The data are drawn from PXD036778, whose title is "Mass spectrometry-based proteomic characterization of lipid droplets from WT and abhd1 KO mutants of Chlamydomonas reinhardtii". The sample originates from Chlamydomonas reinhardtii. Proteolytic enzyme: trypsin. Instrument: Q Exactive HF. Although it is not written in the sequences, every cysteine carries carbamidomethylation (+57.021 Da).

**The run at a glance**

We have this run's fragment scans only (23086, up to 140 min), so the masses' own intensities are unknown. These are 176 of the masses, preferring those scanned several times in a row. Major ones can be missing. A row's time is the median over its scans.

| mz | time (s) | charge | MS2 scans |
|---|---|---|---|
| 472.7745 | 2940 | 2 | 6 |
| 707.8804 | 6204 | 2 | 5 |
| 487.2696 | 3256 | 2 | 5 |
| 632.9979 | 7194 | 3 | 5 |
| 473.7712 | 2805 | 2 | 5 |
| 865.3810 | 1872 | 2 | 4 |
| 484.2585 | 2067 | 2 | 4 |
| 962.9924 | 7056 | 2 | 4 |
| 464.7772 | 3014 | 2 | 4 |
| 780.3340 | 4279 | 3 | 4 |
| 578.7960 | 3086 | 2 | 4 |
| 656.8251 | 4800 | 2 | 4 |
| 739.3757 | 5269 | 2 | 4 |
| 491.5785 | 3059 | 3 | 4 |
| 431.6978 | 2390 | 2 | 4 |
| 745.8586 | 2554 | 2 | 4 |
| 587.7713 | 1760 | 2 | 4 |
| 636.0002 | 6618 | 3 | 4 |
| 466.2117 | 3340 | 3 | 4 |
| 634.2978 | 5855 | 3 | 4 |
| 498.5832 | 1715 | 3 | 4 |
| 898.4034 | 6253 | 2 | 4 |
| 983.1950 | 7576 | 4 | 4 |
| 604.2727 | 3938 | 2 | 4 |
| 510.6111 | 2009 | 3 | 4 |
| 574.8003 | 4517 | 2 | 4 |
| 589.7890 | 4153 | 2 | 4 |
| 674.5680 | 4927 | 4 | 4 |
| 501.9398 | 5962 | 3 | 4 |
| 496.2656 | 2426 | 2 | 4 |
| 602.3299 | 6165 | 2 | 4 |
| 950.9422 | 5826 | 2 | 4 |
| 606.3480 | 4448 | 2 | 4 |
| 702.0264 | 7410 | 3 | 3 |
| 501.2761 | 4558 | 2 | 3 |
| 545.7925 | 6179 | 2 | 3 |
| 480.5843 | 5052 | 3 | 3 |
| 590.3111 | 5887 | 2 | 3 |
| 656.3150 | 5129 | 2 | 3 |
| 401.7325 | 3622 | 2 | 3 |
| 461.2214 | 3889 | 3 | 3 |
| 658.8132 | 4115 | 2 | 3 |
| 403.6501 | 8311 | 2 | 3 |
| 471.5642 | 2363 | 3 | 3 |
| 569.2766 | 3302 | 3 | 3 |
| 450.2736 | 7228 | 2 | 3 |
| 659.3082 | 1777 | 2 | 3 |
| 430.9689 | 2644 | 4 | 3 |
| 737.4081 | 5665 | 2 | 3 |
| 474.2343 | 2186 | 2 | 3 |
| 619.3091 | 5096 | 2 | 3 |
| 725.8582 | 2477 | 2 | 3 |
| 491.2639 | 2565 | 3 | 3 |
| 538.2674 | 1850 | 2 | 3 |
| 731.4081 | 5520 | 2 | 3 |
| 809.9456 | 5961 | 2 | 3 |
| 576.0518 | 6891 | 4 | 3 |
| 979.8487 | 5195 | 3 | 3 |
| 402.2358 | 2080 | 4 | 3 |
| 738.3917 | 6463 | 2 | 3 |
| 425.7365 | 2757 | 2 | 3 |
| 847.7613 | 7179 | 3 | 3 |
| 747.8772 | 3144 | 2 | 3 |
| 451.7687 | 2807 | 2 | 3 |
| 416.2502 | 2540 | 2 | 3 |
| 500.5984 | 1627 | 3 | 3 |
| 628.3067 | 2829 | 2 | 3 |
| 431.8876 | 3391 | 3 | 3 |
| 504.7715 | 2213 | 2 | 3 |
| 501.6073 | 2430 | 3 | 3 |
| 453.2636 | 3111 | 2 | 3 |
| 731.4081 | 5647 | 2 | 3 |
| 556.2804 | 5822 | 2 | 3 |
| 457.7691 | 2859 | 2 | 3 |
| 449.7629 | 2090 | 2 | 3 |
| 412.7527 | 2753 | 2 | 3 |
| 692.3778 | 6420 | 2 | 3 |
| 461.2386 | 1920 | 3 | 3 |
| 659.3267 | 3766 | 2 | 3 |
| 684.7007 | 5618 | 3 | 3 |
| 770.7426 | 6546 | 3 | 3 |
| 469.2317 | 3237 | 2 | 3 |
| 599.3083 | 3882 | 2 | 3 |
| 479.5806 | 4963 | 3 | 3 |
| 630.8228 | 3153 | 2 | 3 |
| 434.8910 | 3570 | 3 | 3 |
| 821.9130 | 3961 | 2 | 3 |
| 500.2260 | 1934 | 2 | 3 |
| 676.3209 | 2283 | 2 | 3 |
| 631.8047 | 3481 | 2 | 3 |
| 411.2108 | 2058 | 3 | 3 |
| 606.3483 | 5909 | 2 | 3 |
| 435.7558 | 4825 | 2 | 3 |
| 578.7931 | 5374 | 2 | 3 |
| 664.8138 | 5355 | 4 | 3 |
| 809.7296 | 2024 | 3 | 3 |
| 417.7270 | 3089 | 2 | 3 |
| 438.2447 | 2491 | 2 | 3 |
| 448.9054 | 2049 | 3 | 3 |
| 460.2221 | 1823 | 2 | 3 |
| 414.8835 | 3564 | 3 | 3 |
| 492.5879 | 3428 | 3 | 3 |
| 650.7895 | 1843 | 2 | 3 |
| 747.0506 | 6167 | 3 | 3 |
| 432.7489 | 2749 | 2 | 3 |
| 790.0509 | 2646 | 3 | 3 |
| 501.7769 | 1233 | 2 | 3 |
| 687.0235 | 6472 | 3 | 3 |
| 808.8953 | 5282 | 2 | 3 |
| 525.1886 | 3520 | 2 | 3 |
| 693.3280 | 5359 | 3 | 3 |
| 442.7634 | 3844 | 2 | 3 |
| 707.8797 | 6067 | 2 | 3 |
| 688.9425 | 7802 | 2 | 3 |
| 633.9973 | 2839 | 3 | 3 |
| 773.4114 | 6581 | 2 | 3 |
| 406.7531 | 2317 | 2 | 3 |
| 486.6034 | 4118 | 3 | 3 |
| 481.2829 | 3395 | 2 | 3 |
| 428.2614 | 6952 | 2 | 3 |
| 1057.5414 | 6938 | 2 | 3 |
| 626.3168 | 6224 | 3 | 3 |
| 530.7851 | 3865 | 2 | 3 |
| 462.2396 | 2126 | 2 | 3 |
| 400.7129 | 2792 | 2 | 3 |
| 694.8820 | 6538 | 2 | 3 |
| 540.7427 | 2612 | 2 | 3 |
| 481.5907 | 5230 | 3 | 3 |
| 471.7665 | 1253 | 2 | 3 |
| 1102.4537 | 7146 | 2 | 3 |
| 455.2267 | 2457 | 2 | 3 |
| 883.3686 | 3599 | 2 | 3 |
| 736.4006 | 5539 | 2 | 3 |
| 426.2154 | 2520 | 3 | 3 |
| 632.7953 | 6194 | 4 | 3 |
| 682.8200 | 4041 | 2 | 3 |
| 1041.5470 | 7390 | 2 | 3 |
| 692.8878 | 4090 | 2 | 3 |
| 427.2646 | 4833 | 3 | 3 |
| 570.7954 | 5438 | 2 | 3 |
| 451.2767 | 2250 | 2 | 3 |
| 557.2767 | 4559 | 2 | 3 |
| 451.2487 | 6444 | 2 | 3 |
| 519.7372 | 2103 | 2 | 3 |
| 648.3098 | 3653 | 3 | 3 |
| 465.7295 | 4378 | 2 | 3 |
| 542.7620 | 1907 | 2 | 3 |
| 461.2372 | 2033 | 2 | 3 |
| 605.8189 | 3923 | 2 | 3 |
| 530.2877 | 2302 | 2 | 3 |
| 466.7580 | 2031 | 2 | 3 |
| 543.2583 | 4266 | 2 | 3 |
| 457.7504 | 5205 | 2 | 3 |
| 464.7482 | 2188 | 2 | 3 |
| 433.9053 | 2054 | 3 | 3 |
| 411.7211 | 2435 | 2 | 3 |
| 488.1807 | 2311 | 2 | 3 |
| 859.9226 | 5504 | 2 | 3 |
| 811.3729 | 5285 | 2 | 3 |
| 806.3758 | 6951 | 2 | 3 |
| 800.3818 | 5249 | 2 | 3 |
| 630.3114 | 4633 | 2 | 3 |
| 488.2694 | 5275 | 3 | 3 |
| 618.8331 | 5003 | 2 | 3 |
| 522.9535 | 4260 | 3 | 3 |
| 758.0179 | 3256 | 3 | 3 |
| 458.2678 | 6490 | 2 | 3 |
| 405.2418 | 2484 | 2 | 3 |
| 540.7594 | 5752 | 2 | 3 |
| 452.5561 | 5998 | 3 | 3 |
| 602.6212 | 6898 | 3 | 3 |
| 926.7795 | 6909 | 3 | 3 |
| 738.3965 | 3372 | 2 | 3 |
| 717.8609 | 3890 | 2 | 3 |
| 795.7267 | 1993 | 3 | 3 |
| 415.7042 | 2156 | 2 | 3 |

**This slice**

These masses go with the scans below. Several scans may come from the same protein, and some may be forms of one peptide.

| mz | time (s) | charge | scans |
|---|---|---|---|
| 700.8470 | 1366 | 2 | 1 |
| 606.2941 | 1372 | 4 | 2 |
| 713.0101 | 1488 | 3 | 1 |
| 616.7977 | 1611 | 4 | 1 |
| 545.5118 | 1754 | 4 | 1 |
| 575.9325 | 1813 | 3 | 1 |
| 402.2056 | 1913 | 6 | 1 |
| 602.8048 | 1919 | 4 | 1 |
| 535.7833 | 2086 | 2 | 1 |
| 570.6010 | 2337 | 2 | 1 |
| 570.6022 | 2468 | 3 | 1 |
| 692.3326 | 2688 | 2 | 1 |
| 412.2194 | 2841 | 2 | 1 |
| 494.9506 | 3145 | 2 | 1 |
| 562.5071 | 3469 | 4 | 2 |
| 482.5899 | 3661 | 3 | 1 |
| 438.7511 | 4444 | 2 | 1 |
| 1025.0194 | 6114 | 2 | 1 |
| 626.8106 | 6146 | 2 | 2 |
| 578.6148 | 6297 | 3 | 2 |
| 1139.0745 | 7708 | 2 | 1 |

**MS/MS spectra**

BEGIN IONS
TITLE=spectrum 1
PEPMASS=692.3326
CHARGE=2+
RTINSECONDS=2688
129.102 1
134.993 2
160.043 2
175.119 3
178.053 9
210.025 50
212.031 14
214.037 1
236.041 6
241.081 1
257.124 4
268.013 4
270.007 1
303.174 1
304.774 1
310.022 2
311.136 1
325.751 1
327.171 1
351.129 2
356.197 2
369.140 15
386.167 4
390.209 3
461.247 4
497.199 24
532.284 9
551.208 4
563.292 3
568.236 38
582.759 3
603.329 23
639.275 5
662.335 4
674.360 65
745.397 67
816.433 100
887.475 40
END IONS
Top hit: [Gln->pyro-Glu]-QEQQAAAAAAASQR (99%)
From: AB hydrolase-1 domain-containing protein (CHLRE_06g278119v5, A0A2K3DNW7)
Interpreted peaks: y1 (175.119); b2 (241.081); int. QQ (257.124); y2 (303.174); b3-H2O (351.129); b3 (369.140); int. EQQ (386.167); y3 (390.209); y4 (461.247); b4 (497.199); y5 (532.284); b5-NH3 (551.208); y12-H2O^2 (563.292); b5 (568.236); b6 (639.275); y7 (674.360); y8 (745.397); y9 (816.433); y10 (887.475)

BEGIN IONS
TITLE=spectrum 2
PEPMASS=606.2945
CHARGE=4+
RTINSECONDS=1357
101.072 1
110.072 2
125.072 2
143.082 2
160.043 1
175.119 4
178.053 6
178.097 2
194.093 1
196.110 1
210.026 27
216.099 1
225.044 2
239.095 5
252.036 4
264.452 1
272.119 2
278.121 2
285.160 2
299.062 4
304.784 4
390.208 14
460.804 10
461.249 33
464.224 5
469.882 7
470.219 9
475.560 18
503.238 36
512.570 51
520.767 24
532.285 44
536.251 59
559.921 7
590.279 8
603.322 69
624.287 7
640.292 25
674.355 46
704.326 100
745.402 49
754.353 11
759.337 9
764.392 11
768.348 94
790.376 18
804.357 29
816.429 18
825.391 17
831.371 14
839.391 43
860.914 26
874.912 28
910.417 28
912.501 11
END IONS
Relative to scan 1, this peptide measures about 1038.50 Da heavier. Shared peaks include scan 1's y1, y3, y4, y5, y7, y8 and y9.
Top hit: EREQEGHRQEQQAAAAAAASQR (99%)
From: AB hydrolase-1 domain-containing protein (CHLRE_06g278119v5, A0A2K3DNW7)
Interpreted peaks: imm(Q) (101.072); imm(H) (110.072); int. AA (143.082); y1 (175.119); int. SQ (216.099); y3 (390.208); y4 (461.249); b11^3 (469.882); b11^3 13C (470.219); b8-NH3^2 (503.238); b12^3 (512.570); y5 (532.285); b13^3 (536.251); b14^3 (559.921); y6 (603.322); b10^2 (640.292); y7 (674.355); b11^2 (704.326); y8 (745.402); b12-H2O^2 (759.337); b12^2 (768.348); y9 (816.429); b14^2 (839.391); b15^2 (874.912); b16^2 (910.417)

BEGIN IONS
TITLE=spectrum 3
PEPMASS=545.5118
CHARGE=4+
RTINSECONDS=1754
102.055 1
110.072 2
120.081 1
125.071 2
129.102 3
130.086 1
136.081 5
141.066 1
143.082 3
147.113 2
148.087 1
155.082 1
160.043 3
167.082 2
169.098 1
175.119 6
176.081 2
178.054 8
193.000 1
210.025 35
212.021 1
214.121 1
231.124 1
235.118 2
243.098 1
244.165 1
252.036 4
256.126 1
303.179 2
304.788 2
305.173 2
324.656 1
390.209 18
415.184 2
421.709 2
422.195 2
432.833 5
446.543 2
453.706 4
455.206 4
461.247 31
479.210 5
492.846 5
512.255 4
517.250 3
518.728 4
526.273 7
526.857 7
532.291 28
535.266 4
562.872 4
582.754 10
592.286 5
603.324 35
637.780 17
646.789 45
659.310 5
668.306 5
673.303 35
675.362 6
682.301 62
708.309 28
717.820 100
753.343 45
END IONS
Relative to scan 2, this peptide measures about 243.13 Da lighter. Shared peaks include scan 2's y1, y3, y4, y5 and y6. Shifted by that mass, divided by the ion's charge: that scan's b10^2 to 518.728 (b8^2 here), b11^2 to 582.754 (b9^2 here), b12^2 to 646.789 (b10^2 here), b13^3 to 455.206 (b11^3 here), b14^2 to 717.820 (b12^2 here).
Top hit: [Acetyl]-EQEGHRQEQQAAAAAAASQR (75%)
From: AB hydrolase-1 domain-containing protein (CHLRE_06g278119v5, A0A2K3DNW7), if the peptide is right
Interpreted peaks: imm(E) (102.055); imm(H) (110.072); int. AA (143.082); y1 (175.119); int. AAA (214.121); y4^2 (231.124); y2 (303.179); y3 (390.209); b11^3 (455.206); y4 (461.247); b8^2 (518.728); y5 (532.291); b9^2 (582.754); y6 (603.324); b10-H2O^2 (637.780); b10^2 (646.789); b11-H2O^2 (673.303); b11^2 (682.301); b12^2 (717.820); b13^2 (753.343)

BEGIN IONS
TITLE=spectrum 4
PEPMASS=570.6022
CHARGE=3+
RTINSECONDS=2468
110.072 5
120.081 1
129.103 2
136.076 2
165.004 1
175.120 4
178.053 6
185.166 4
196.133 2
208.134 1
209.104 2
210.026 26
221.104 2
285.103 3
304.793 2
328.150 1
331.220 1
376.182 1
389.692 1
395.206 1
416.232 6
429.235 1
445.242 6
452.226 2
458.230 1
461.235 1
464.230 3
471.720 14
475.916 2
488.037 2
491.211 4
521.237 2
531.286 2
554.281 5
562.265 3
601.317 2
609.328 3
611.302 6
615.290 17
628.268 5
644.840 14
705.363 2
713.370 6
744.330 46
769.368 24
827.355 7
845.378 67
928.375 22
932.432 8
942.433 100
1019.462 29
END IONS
Top hit: M[Oxidation]HVVAHSYGTFMASR (99%)
From: AB hydrolase-1 domain-containing protein (CHLRE_06g278119v5, A0A2K3DNW7)
Interpreted peaks: imm(H) (110.072); imm(F) (120.081); imm(Y) (136.076); y1 (175.120); b2-CH4SO (221.104); b2 (285.103); y7-H2O^2 (376.182); b7^2 (389.692); y4 (464.230); b5 (554.281); y5 (611.302); y7 (769.368); y8 (932.432); y9 (1019.462)
Probably mixed in: VVPTEYYNR (2+), giving y3 (452.226); y4 (615.290); y5 (744.330); y6 (845.378); y7 (942.433)

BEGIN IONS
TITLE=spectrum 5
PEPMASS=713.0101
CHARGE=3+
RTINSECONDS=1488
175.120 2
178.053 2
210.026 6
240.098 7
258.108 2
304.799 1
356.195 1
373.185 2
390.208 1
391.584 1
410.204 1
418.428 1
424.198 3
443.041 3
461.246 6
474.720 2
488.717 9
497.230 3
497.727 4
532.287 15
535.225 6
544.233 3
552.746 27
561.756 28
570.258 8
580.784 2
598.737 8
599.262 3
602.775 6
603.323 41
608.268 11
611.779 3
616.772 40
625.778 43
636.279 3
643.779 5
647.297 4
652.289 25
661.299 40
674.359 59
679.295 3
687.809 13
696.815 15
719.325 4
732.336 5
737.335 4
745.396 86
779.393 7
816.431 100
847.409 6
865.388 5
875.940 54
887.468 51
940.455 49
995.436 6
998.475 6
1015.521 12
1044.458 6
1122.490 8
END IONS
Against scan 2, the neutral mass is about 285.14 Da lighter. Recurring here: that scan's y1, y3, y4, y5, y6, y7, y8 and y9. Moved by the same mass, divided by the ion's charge: that scan's b10^2 to 497.727 (b8^2 here), b11^2 to 561.756 (b9^2 here), b12^2 to 625.778 (b10^2 here), b14^2 to 696.815 (b12^2 here), b15^2 to 732.336 (b13^2 here).
Top hit: EQEGHRQEQQAAAAAAASQR (99%)
From: AB hydrolase-1 domain-containing protein (CHLRE_06g278119v5, A0A2K3DNW7)
Interpreted peaks: y1 (175.120); b2-H2O (240.098); b2 (258.108); y3-NH3 (373.185); y3 (390.208); b7-H2O^2 (424.198); y4 (461.246); b8-H2O^2 (488.717); b8^2 (497.727); y5 (532.287); b9-H2O^2 (552.746); b9^2 (561.756); y6 (603.323); b10-H2O^2 (616.772); b10^2 (625.778); b11-H2O^2 (652.289); b11^2 (661.299); y7 (674.359); b12-H2O^2 (687.809); b12^2 (696.815); b6-H2O (719.325); b13^2 (732.336); b6 (737.335); y8 (745.396); y9 (816.431); b7 (865.388); y17^2 (875.940); y10 (887.468); y18^2 (940.455); y11 (1015.521); b9 (1122.490)

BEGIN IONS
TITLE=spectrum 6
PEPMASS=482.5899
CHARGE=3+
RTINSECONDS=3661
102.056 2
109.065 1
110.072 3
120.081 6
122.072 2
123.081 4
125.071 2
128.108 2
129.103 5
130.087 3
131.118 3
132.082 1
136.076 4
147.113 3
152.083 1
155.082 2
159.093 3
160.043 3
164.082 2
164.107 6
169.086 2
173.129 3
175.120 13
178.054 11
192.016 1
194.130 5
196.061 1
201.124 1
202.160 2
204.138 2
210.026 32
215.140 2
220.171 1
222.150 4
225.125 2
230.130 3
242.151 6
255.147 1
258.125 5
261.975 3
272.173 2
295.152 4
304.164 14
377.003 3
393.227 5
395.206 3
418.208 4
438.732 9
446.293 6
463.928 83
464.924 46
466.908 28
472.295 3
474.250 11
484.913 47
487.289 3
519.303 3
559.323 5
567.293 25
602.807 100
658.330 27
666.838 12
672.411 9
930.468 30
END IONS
Top hit: LQAWASLSREER (99%)
From: Mitochondrial proton/calcium exchanger protein (CHLRE_15g639150v5, A0A2K3CWS2)
Interpreted peaks: imm(E) (102.056); imm(W) (159.093); y1 (175.120); b2-NH3 (225.125); b2 (242.151); y2 (304.164); y7^2 (438.732); y8^2 (474.250); y9^2 (567.293); y10^2 (602.807); y5-H2O (658.330); y11^2 (666.838); y8-NH3 (930.468)

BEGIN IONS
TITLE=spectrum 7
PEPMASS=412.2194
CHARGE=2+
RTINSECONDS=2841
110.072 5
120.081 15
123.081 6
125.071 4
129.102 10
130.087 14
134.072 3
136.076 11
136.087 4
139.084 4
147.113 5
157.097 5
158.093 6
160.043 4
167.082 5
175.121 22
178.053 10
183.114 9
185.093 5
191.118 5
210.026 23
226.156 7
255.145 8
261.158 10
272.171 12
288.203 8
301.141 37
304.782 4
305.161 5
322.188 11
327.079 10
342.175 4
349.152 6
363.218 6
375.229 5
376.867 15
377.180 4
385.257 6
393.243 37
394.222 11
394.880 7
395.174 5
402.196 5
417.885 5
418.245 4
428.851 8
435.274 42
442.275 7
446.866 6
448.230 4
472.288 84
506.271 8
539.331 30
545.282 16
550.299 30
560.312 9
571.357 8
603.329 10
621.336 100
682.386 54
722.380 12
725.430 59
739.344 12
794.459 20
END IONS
Top hit: TTADLFR (99%)
From: Mitochondrial proton/calcium exchanger protein (CHLRE_15g639150v5, A0A2K3CWS2)
Interpreted peaks: imm(F) (120.081); y1-NH3 (158.093); y1 (175.121); b2-H2O (185.093); y2-NH3 (305.161); y2 (322.188); y3-NH3 (418.245); y3 (435.274); y4 (550.299); y5-H2O (603.329); y5 (621.336); y6 (722.380)

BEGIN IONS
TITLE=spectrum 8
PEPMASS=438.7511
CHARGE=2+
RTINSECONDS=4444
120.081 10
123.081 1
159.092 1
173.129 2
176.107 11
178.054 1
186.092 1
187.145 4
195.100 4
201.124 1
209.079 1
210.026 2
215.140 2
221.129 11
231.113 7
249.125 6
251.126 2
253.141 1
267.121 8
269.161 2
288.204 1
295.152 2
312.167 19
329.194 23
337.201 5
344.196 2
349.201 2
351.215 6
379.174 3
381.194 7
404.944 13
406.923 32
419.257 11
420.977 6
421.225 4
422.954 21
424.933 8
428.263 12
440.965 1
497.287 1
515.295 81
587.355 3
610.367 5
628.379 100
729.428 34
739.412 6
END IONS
Top hit: FTLSVPGR (99%)
From: Mitochondrial proton/calcium exchanger protein (CHLRE_15g639150v5, A0A2K3CWS2)
Interpreted peaks: imm(F) (120.081); int. LS-CO (173.129); int. TL-CO (187.145); int. LS (201.124); int. TL (215.140); a2 (221.129); b2-H2O (231.113); b2 (249.125); y3-NH3 (312.167); y3 (329.194); b3-H2O (344.196); y4 (428.263); y5-H2O (497.287); y5 (515.295); y6-H2O (610.367); y6 (628.379); y7 (729.428)

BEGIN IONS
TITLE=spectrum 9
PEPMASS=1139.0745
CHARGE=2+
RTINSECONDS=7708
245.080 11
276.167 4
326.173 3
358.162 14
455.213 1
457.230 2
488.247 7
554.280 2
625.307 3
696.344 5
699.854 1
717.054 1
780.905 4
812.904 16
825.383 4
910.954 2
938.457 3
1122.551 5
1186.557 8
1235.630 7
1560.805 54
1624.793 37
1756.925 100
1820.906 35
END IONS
Top hit: DELVPVPEVLTM[Oxidation]LEAHPDTR (99%)
From: AB hydrolase-1 domain-containing protein (CHLRE_06g278119v5, A0A2K3DNW7)
Interpreted peaks: b2 (245.080); y2 (276.167); int. VPE (326.173); b3 (358.162); b4 (457.230); y4 (488.247); b5 (554.280); y5 (625.307); y6 (696.344); y12^2 (699.854); y14-CH4SO^2 (780.905); y14^2 (812.904); y7 (825.383); y16^2 (910.954); y8 (938.457); y10-CH4SO (1122.551); y10 (1186.557); y14-CH4SO (1560.805); y14 (1624.793); y16-CH4SO (1756.925); y16 (1820.906)

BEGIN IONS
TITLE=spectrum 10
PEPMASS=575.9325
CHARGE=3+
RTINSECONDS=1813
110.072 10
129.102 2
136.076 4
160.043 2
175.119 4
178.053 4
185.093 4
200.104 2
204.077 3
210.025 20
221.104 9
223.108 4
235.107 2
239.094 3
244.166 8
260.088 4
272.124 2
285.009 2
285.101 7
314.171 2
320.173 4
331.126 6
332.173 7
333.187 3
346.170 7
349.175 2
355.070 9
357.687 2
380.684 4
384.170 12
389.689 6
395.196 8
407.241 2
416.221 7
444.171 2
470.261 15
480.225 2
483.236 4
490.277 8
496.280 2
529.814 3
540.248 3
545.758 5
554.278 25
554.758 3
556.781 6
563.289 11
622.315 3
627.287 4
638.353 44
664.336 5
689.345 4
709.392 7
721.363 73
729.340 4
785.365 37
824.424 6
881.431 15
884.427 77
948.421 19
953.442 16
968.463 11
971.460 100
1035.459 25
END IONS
Relative to scan 4, this peptide measures about 15.99 Da heavier. The peaks in common include that scan's b2, b5, b7^2 and y1. Shifted by that mass: scan 4's y4 to 480.225, y5 to 627.287, y7 to 785.365, y8 to 948.421, y9 to 1035.459.
Top hit: M[Oxidation]HVVAHSYGTFM[Oxidation]ASR (99%)
From: AB hydrolase-1 domain-containing protein (CHLRE_06g278119v5, A0A2K3DNW7)
Interpreted peaks: imm(H) (110.072); imm(Y) (136.076); y1 (175.119); b2-CH4SO (221.104); b2 (285.101); b3-CH4SO (320.173); y3 (333.187); b6^2 (346.170); b7-H2O^2 (380.684); b3 (384.170); b7^2 (389.689); int. HVVA (407.241); y4 (480.225); b4 (483.236); b5-CH4SO (490.277); b5 (554.278); y5 (627.287); y7-CH4SO (721.363); y7 (785.365); y8-CH4SO (884.427); y8 (948.421); y9-CH4SO (971.460); y9 (1035.459)

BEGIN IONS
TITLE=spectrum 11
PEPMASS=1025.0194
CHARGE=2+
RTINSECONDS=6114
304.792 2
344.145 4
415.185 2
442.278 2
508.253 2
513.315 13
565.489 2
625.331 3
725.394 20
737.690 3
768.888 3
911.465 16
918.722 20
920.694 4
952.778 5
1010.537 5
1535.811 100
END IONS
Top hit: VDEVAPGAGGSVVWPDAPVAR (90%)
From: Uncharacterized protein mtA4 (mtA4, Q6PLP7)
Interpreted peaks: b3 (344.145); int. DEVA (415.185); y4 (442.278); y5 (513.315); y7 (725.394); y8 (911.465); y9 (1010.537); y16 (1535.811)

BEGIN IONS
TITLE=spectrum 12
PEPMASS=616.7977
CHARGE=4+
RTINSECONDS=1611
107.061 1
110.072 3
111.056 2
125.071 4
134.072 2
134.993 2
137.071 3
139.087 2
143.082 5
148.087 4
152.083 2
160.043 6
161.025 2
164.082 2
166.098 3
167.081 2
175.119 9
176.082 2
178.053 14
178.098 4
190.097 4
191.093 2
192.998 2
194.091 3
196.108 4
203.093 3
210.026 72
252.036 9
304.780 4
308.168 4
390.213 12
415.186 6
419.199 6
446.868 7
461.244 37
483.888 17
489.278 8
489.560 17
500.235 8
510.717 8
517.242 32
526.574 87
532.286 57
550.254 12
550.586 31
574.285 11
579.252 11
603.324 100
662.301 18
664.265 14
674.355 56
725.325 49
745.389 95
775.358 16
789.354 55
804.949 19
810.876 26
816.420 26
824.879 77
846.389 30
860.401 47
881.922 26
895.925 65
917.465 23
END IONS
Top hit: no peptide assigned

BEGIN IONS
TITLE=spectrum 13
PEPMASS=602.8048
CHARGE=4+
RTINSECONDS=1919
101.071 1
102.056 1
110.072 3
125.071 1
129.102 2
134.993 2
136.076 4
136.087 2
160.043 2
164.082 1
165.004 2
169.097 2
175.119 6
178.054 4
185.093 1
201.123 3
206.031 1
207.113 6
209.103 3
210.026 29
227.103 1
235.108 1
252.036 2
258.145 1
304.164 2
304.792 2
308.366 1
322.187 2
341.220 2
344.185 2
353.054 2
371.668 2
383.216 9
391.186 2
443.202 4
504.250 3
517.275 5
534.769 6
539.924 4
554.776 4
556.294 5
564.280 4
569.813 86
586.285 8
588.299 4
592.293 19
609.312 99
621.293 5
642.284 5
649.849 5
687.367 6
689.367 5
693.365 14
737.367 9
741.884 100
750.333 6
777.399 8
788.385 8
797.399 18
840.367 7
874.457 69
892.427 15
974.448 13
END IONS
Top hit: AYAHLNQQPSLHRPADPEHAR (99%)
From: AB hydrolase-1 domain-containing protein (CHLRE_06g278119v5, A0A2K3DNW7)
Interpreted peaks: imm(Q) (101.071); imm(E) (102.056); imm(H) (110.072); imm(Y) (136.076); int. PA (169.097); y1 (175.119); int. PS (185.093); int. SL (201.123); a2 (207.113); int. AH (209.103); int. PE (227.103); b2 (235.108); int. AHL (322.187); y3 (383.216); b7-NH3^2 (391.186); b4 (443.202); b5 (556.294); y5-NH3 (592.293); y5 (609.312); y11^2 (649.849); y12^2 (693.365); y13^2 (741.884); y14-NH3^2 (797.399); y8 (892.427)

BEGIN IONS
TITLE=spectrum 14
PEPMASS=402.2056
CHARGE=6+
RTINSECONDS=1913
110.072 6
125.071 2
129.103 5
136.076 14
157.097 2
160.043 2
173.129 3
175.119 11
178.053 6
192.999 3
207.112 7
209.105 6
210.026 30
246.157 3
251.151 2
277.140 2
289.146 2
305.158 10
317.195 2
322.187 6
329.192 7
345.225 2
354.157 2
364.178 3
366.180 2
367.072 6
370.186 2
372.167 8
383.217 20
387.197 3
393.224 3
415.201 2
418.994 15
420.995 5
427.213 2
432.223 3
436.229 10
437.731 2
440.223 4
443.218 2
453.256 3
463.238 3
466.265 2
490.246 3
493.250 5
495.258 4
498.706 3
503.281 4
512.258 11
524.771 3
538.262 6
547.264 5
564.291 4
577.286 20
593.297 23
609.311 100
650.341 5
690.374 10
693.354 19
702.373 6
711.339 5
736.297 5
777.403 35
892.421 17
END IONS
Same neutral mass as scan 13, in a different charge state and at about the same time. Recurring here: scan 13's y1, y3, y5, y8 and y12^2.
Top hit: AYAHLNQQPSLHRPADPEHAR (90%)
From: AB hydrolase-1 domain-containing protein (CHLRE_06g278119v5, A0A2K3DNW7)
Interpreted peaks: imm(H) (110.072); imm(Y) (136.076); y1 (175.119); a2 (207.112); int. AH (209.105); y2 (246.157); int. HL (251.151); y5^2 (305.158); int. AHL (322.187); y6-NH3^2 (354.157); int. YAH (372.167); y3 (383.217); int. AHLN (436.229); int. RPAD (440.223); int. HLNQ (493.250); y4 (512.258); y9^2 (524.771); b10-NH3^2 (547.264); y10^2 (593.297); y5 (609.311); y12^2 (693.354); y8 (892.421)

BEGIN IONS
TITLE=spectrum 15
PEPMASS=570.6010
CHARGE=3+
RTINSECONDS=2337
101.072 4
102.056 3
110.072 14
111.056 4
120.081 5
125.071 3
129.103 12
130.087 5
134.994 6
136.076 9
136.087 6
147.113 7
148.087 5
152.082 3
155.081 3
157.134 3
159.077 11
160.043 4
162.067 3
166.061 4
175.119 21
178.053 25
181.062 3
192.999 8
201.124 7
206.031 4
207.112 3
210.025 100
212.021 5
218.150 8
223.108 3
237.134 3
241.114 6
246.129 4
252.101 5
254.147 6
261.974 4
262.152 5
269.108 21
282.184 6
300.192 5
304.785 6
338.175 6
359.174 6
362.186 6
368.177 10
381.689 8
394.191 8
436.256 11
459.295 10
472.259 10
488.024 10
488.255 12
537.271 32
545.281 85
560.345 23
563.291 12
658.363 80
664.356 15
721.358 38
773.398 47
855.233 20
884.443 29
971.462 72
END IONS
Compared with scan 10, this peptide measures about 15.99 Da lighter. Shared peaks include that scan's y1. Moved by the same mass, divided by the ion's charge: scan 10's b2 to 269.108, b3 to 368.177, b6^2 to 338.175, b7^2 to 381.689.
Top hit: MHVVAHSYGTFM[Oxidation]ASR (90%)
From: AB hydrolase-1 domain-containing protein (CHLRE_06g278119v5, A0A2K3DNW7)
Interpreted peaks: imm(H) (110.072); imm(F) (120.081); imm(Y) (136.076); y1 (175.119); a2 (241.114); y2 (262.152); b2 (269.108); b6^2 (338.175); b3 (368.177); b7^2 (381.689); y13^2 (721.358); y9-CH4SO (971.462)

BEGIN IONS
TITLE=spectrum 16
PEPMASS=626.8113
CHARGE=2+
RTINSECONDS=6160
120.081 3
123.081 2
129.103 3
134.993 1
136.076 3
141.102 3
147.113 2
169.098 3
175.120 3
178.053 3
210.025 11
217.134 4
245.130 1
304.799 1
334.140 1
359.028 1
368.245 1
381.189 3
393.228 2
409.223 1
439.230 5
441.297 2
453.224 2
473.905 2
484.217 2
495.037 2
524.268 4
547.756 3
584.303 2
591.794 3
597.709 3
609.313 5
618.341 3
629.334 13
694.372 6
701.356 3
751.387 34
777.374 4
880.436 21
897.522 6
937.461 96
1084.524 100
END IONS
Top hit: APFGEGAVAFMR (99%)
From: Mitochondrial proton/calcium exchanger protein (CHLRE_15g639150v5, A0A2K3CWS2)
Interpreted peaks: imm(F) (120.081); a2 (141.102); b2 (169.098); y1 (175.120); int. PF-CO (217.134); int. PF (245.130); int. FGE (334.140); y3 (453.224); b5-H2O (484.217); y4 (524.268); y6 (694.372); y7 (751.387); y8 (880.436); y9 (937.461); y10 (1084.524)

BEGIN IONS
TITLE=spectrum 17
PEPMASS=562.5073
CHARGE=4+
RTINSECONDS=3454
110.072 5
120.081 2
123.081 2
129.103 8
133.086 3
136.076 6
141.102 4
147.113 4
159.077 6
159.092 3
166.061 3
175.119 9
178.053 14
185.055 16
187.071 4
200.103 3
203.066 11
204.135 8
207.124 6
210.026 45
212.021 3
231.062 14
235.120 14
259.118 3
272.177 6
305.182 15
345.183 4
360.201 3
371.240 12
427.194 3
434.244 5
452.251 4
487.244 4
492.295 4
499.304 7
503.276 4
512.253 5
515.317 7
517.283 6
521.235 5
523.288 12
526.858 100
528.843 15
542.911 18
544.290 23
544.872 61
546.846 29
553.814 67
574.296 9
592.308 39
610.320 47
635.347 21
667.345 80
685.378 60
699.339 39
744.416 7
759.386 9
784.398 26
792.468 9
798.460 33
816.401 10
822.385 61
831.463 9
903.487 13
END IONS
Top hit: DDADAQPHPM[Oxidation]M[Oxidation]AHLWQPVR (99%)
From: AB hydrolase-1 domain-containing protein (CHLRE_06g278119v5, A0A2K3DNW7)
Interpreted peaks: imm(H) (110.072); imm(W) (159.092); y1 (175.119); a2 (203.066); b2 (231.062); y3 (371.240); y4 (499.304); y12^3 (512.253); y11-CH4SO^2 (667.345); y5 (685.378); y11^2 (699.339); y13-CH4SO^2 (784.398); y6 (798.460); y13^2 (816.401)

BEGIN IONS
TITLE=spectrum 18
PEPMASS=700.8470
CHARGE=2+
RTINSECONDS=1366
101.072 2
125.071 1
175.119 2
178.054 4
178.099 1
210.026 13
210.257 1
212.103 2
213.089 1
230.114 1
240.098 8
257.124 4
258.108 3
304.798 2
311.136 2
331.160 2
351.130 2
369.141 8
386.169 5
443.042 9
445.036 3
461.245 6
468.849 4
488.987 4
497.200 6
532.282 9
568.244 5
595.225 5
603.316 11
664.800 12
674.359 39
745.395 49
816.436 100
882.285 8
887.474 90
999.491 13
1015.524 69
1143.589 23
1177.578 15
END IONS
Against scan 1, the neutral mass is about 17.03 Da heavier. Recurring here: scan 1's y1, y4, y5, y7, y8, y9 and y10. Shifted by that mass: scan 1's b2 to 258.108, b3 to 386.169.
Top hit: QEQQAAAAAAASQR (99%)
From: AB hydrolase-1 domain-containing protein (CHLRE_06g278119v5, A0A2K3DNW7)
Interpreted peaks: a1 (101.072); y1 (175.119); a2 (230.114); b2-H2O (240.098); int. QQ (257.124); b2 (258.108); b3-NH3 (369.141); b3 (386.169); y4 (461.245); b4-NH3 (497.200); y5 (532.282); b5-NH3 (568.244); y6 (603.316); y7 (674.359); y8 (745.395); y9 (816.436); y10 (887.474); y11 (1015.524); y12 (1143.589)

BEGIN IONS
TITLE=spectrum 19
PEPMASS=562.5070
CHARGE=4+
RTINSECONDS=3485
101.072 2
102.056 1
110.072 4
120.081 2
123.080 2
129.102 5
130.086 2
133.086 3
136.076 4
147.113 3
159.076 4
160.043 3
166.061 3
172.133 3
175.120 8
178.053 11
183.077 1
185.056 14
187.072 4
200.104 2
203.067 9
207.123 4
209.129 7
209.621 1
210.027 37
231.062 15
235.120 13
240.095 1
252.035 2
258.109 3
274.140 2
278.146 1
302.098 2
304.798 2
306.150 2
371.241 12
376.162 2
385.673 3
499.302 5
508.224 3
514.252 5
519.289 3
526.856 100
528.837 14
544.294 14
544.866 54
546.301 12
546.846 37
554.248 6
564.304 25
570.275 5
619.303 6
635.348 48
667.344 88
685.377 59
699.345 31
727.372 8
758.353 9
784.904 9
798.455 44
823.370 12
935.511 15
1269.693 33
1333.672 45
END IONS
The same precursor as scan 17. Recurring here: that scan's b2, y1, y3, y4, y5, y6 and y11^2.
Top hit: DDADAQPHPM[Oxidation]M[Oxidation]AHLWQPVR (99%)
From: AB hydrolase-1 domain-containing protein (CHLRE_06g278119v5, A0A2K3DNW7)
Interpreted peaks: imm(Q) (101.072); imm(H) (110.072); y1 (175.120); a2 (203.067); b2 (231.062); int. ADA (258.109); b3 (302.098); y3 (371.241); y4 (499.302); y11-CH4SO^2 (667.344); y5 (685.377); y11^2 (699.345); y6 (798.455); y7 (935.511)

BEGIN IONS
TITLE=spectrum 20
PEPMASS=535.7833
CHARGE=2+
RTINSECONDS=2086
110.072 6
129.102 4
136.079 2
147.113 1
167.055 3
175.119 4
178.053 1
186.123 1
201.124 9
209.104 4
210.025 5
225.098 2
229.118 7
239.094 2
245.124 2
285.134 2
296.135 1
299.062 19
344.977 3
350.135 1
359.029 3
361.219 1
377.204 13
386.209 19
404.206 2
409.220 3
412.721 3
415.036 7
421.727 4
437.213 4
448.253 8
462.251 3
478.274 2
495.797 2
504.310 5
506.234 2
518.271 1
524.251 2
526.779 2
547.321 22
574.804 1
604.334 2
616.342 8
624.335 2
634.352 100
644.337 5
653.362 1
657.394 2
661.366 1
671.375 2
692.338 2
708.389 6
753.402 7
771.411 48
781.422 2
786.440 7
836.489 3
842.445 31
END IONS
Top hit: DLAHSVSVSR (99%)
From: AB hydrolase-1 domain-containing protein (CHLRE_06g278119v5, A0A2K3DNW7)
Interpreted peaks: imm(H) (110.072); y1 (175.119); a2 (201.124); int. AH (209.104); int. HS (225.098); b2 (229.118); y2-NH3 (245.124); int. AHS (296.135); y3 (361.219); y7-H2O^2 (377.204); y7^2 (386.209); a4 (409.220); y8-H2O^2 (412.721); y8^2 (421.727); b4 (437.213); y4 (448.253); y9^2 (478.274); b5-H2O (506.234); b5 (524.251); parent-H2O^2 (526.779); y5 (547.321); y6-H2O (616.342); y6 (634.352); b7-H2O (692.338); y7-H2O (753.402); y7 (771.411); y8 (842.445)

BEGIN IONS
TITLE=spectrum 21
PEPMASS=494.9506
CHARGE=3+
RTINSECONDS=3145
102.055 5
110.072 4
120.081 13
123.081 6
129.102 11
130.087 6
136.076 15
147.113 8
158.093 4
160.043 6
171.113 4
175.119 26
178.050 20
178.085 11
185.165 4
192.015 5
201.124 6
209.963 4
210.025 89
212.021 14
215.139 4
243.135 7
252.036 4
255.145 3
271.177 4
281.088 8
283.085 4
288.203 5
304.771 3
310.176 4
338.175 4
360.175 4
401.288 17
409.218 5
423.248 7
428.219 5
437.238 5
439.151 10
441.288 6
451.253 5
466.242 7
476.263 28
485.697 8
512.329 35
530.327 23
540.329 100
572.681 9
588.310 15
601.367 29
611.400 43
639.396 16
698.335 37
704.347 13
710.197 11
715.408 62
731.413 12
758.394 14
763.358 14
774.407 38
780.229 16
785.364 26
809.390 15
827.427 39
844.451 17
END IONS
Top hit: IRAGAAVENAEIIR (99%)
From: Mitochondrial proton/calcium exchanger protein (CHLRE_15g639150v5, A0A2K3CWS2)
Interpreted peaks: imm(E) (102.055); y1-NH3 (158.093); y1 (175.119); y2-NH3 (271.177); y2 (288.203); y3 (401.288); y4-H2O (512.329); y4 (530.327); b6 (540.329); y5 (601.367); a7 (611.400); b7 (639.396); y6 (715.408); y7-NH3 (827.427); y7 (844.451)

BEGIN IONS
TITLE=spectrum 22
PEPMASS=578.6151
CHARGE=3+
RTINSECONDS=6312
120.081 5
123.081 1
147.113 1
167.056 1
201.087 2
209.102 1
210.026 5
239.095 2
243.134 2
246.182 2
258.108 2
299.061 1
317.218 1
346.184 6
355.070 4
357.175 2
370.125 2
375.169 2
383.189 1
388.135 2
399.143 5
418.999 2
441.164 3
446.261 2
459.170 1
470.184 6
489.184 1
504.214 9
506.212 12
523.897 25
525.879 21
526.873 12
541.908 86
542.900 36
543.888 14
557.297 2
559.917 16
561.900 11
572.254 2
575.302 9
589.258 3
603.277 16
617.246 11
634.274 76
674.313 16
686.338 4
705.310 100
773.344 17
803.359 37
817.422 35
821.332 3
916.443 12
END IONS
Top hit: M[Oxidation]VQEVAELIAGACGGGR (99%)
From: AB hydrolase-1 domain-containing protein (CHLRE_06g278119v5, A0A2K3DNW7)
Interpreted peaks: int. AE (201.087); int. EL (243.134); int. QE (258.108); y4 (346.184); int. VQE (357.175); b3 (375.169); y5-NH3 (489.184); b4 (504.214); y5 (506.212); b5 (603.277); y7-NH3 (617.246); y7 (634.274); b6 (674.313); y8 (705.310); b7 (803.359); b8 (916.443)

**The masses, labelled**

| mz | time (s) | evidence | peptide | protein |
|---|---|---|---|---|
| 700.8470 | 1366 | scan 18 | QEQQAAAAAAASQR | AB hydrolase-1 domain-containing protein (A0A2K3DNW7) |
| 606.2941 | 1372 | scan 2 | EREQEGHRQEQQAAAAAAASQR | AB hydrolase-1 domain-containing protein (A0A2K3DNW7) |
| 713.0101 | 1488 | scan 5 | EQEGHRQEQQAAAAAAASQR | AB hydrolase-1 domain-containing protein (A0A2K3DNW7) |
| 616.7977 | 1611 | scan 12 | unknown | - |
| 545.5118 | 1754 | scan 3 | [Acetyl]-EQEGHRQEQQAAAAAAASQR (uncertain) | AB hydrolase-1 domain-containing protein (A0A2K3DNW7), if the peptide is right |
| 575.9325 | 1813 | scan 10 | M[Oxidation]HVVAHSYGTFM[Oxidation]ASR | AB hydrolase-1 domain-containing protein (A0A2K3DNW7) |
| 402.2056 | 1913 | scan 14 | AYAHLNQQPSLHRPADPEHAR | AB hydrolase-1 domain-containing protein (A0A2K3DNW7) |
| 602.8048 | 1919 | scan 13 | AYAHLNQQPSLHRPADPEHAR | AB hydrolase-1 domain-containing protein (A0A2K3DNW7) |
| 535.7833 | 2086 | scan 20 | DLAHSVSVSR | AB hydrolase-1 domain-containing protein (A0A2K3DNW7) |
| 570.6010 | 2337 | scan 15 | MHVVAHSYGTFM[Oxidation]ASR | AB hydrolase-1 domain-containing protein (A0A2K3DNW7) |
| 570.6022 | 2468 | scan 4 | M[Oxidation]HVVAHSYGTFMASR | AB hydrolase-1 domain-containing protein (A0A2K3DNW7) |
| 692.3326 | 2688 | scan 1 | [Gln->pyro-Glu]-QEQQAAAAAAASQR | AB hydrolase-1 domain-containing protein (A0A2K3DNW7) |
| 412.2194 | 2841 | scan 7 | TTADLFR | Mitochondrial proton/calcium exchanger protein (A0A2K3CWS2) |
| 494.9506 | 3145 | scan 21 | IRAGAAVENAEIIR | Mitochondrial proton/calcium exchanger protein (A0A2K3CWS2) |
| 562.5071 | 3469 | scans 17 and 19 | DDADAQPHPM[Oxidation]M[Oxidation]AHLWQPVR | AB hydrolase-1 domain-containing protein (A0A2K3DNW7) |
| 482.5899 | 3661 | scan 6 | LQAWASLSREER | Mitochondrial proton/calcium exchanger protein (A0A2K3CWS2) |
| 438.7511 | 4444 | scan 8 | FTLSVPGR | Mitochondrial proton/calcium exchanger protein (A0A2K3CWS2) |
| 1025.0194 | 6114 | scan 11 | VDEVAPGAGGSVVWPDAPVAR | mtA4 |
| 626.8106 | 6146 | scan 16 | APFGEGAVAFMR | Mitochondrial proton/calcium exchanger protein (A0A2K3CWS2) |
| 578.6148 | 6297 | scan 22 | M[Oxidation]VQEVAELIAGACGGGR | AB hydrolase-1 domain-containing protein (A0A2K3DNW7) |
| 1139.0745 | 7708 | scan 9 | DELVPVPEVLTM[Oxidation]LEAHPDTR | AB hydrolase-1 domain-containing protein (A0A2K3DNW7) |

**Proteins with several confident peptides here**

- Scans 1, 2, 4, 5, 9, 10, 13, 14, 15, 17, 18, 19, 20 and 22: 9 peptides of AB hydrolase-1 domain-containing protein (CHLRE_06g278119v5, A0A2K3DNW7). These scans cover residues 27-47, 129-147, 213-234, 317-331, 381-390, 416-435 and 457-473 of its 504 residues. Scan 3 may belong here too.
- Scans 6, 7, 8, 16 and 21: 5 peptides of Mitochondrial proton/calcium exchanger protein (CHLRE_15g639150v5, A0A2K3CWS2). These scans cover residues 168-187, 243-249, 339-352 and 435-446 of its 932 residues.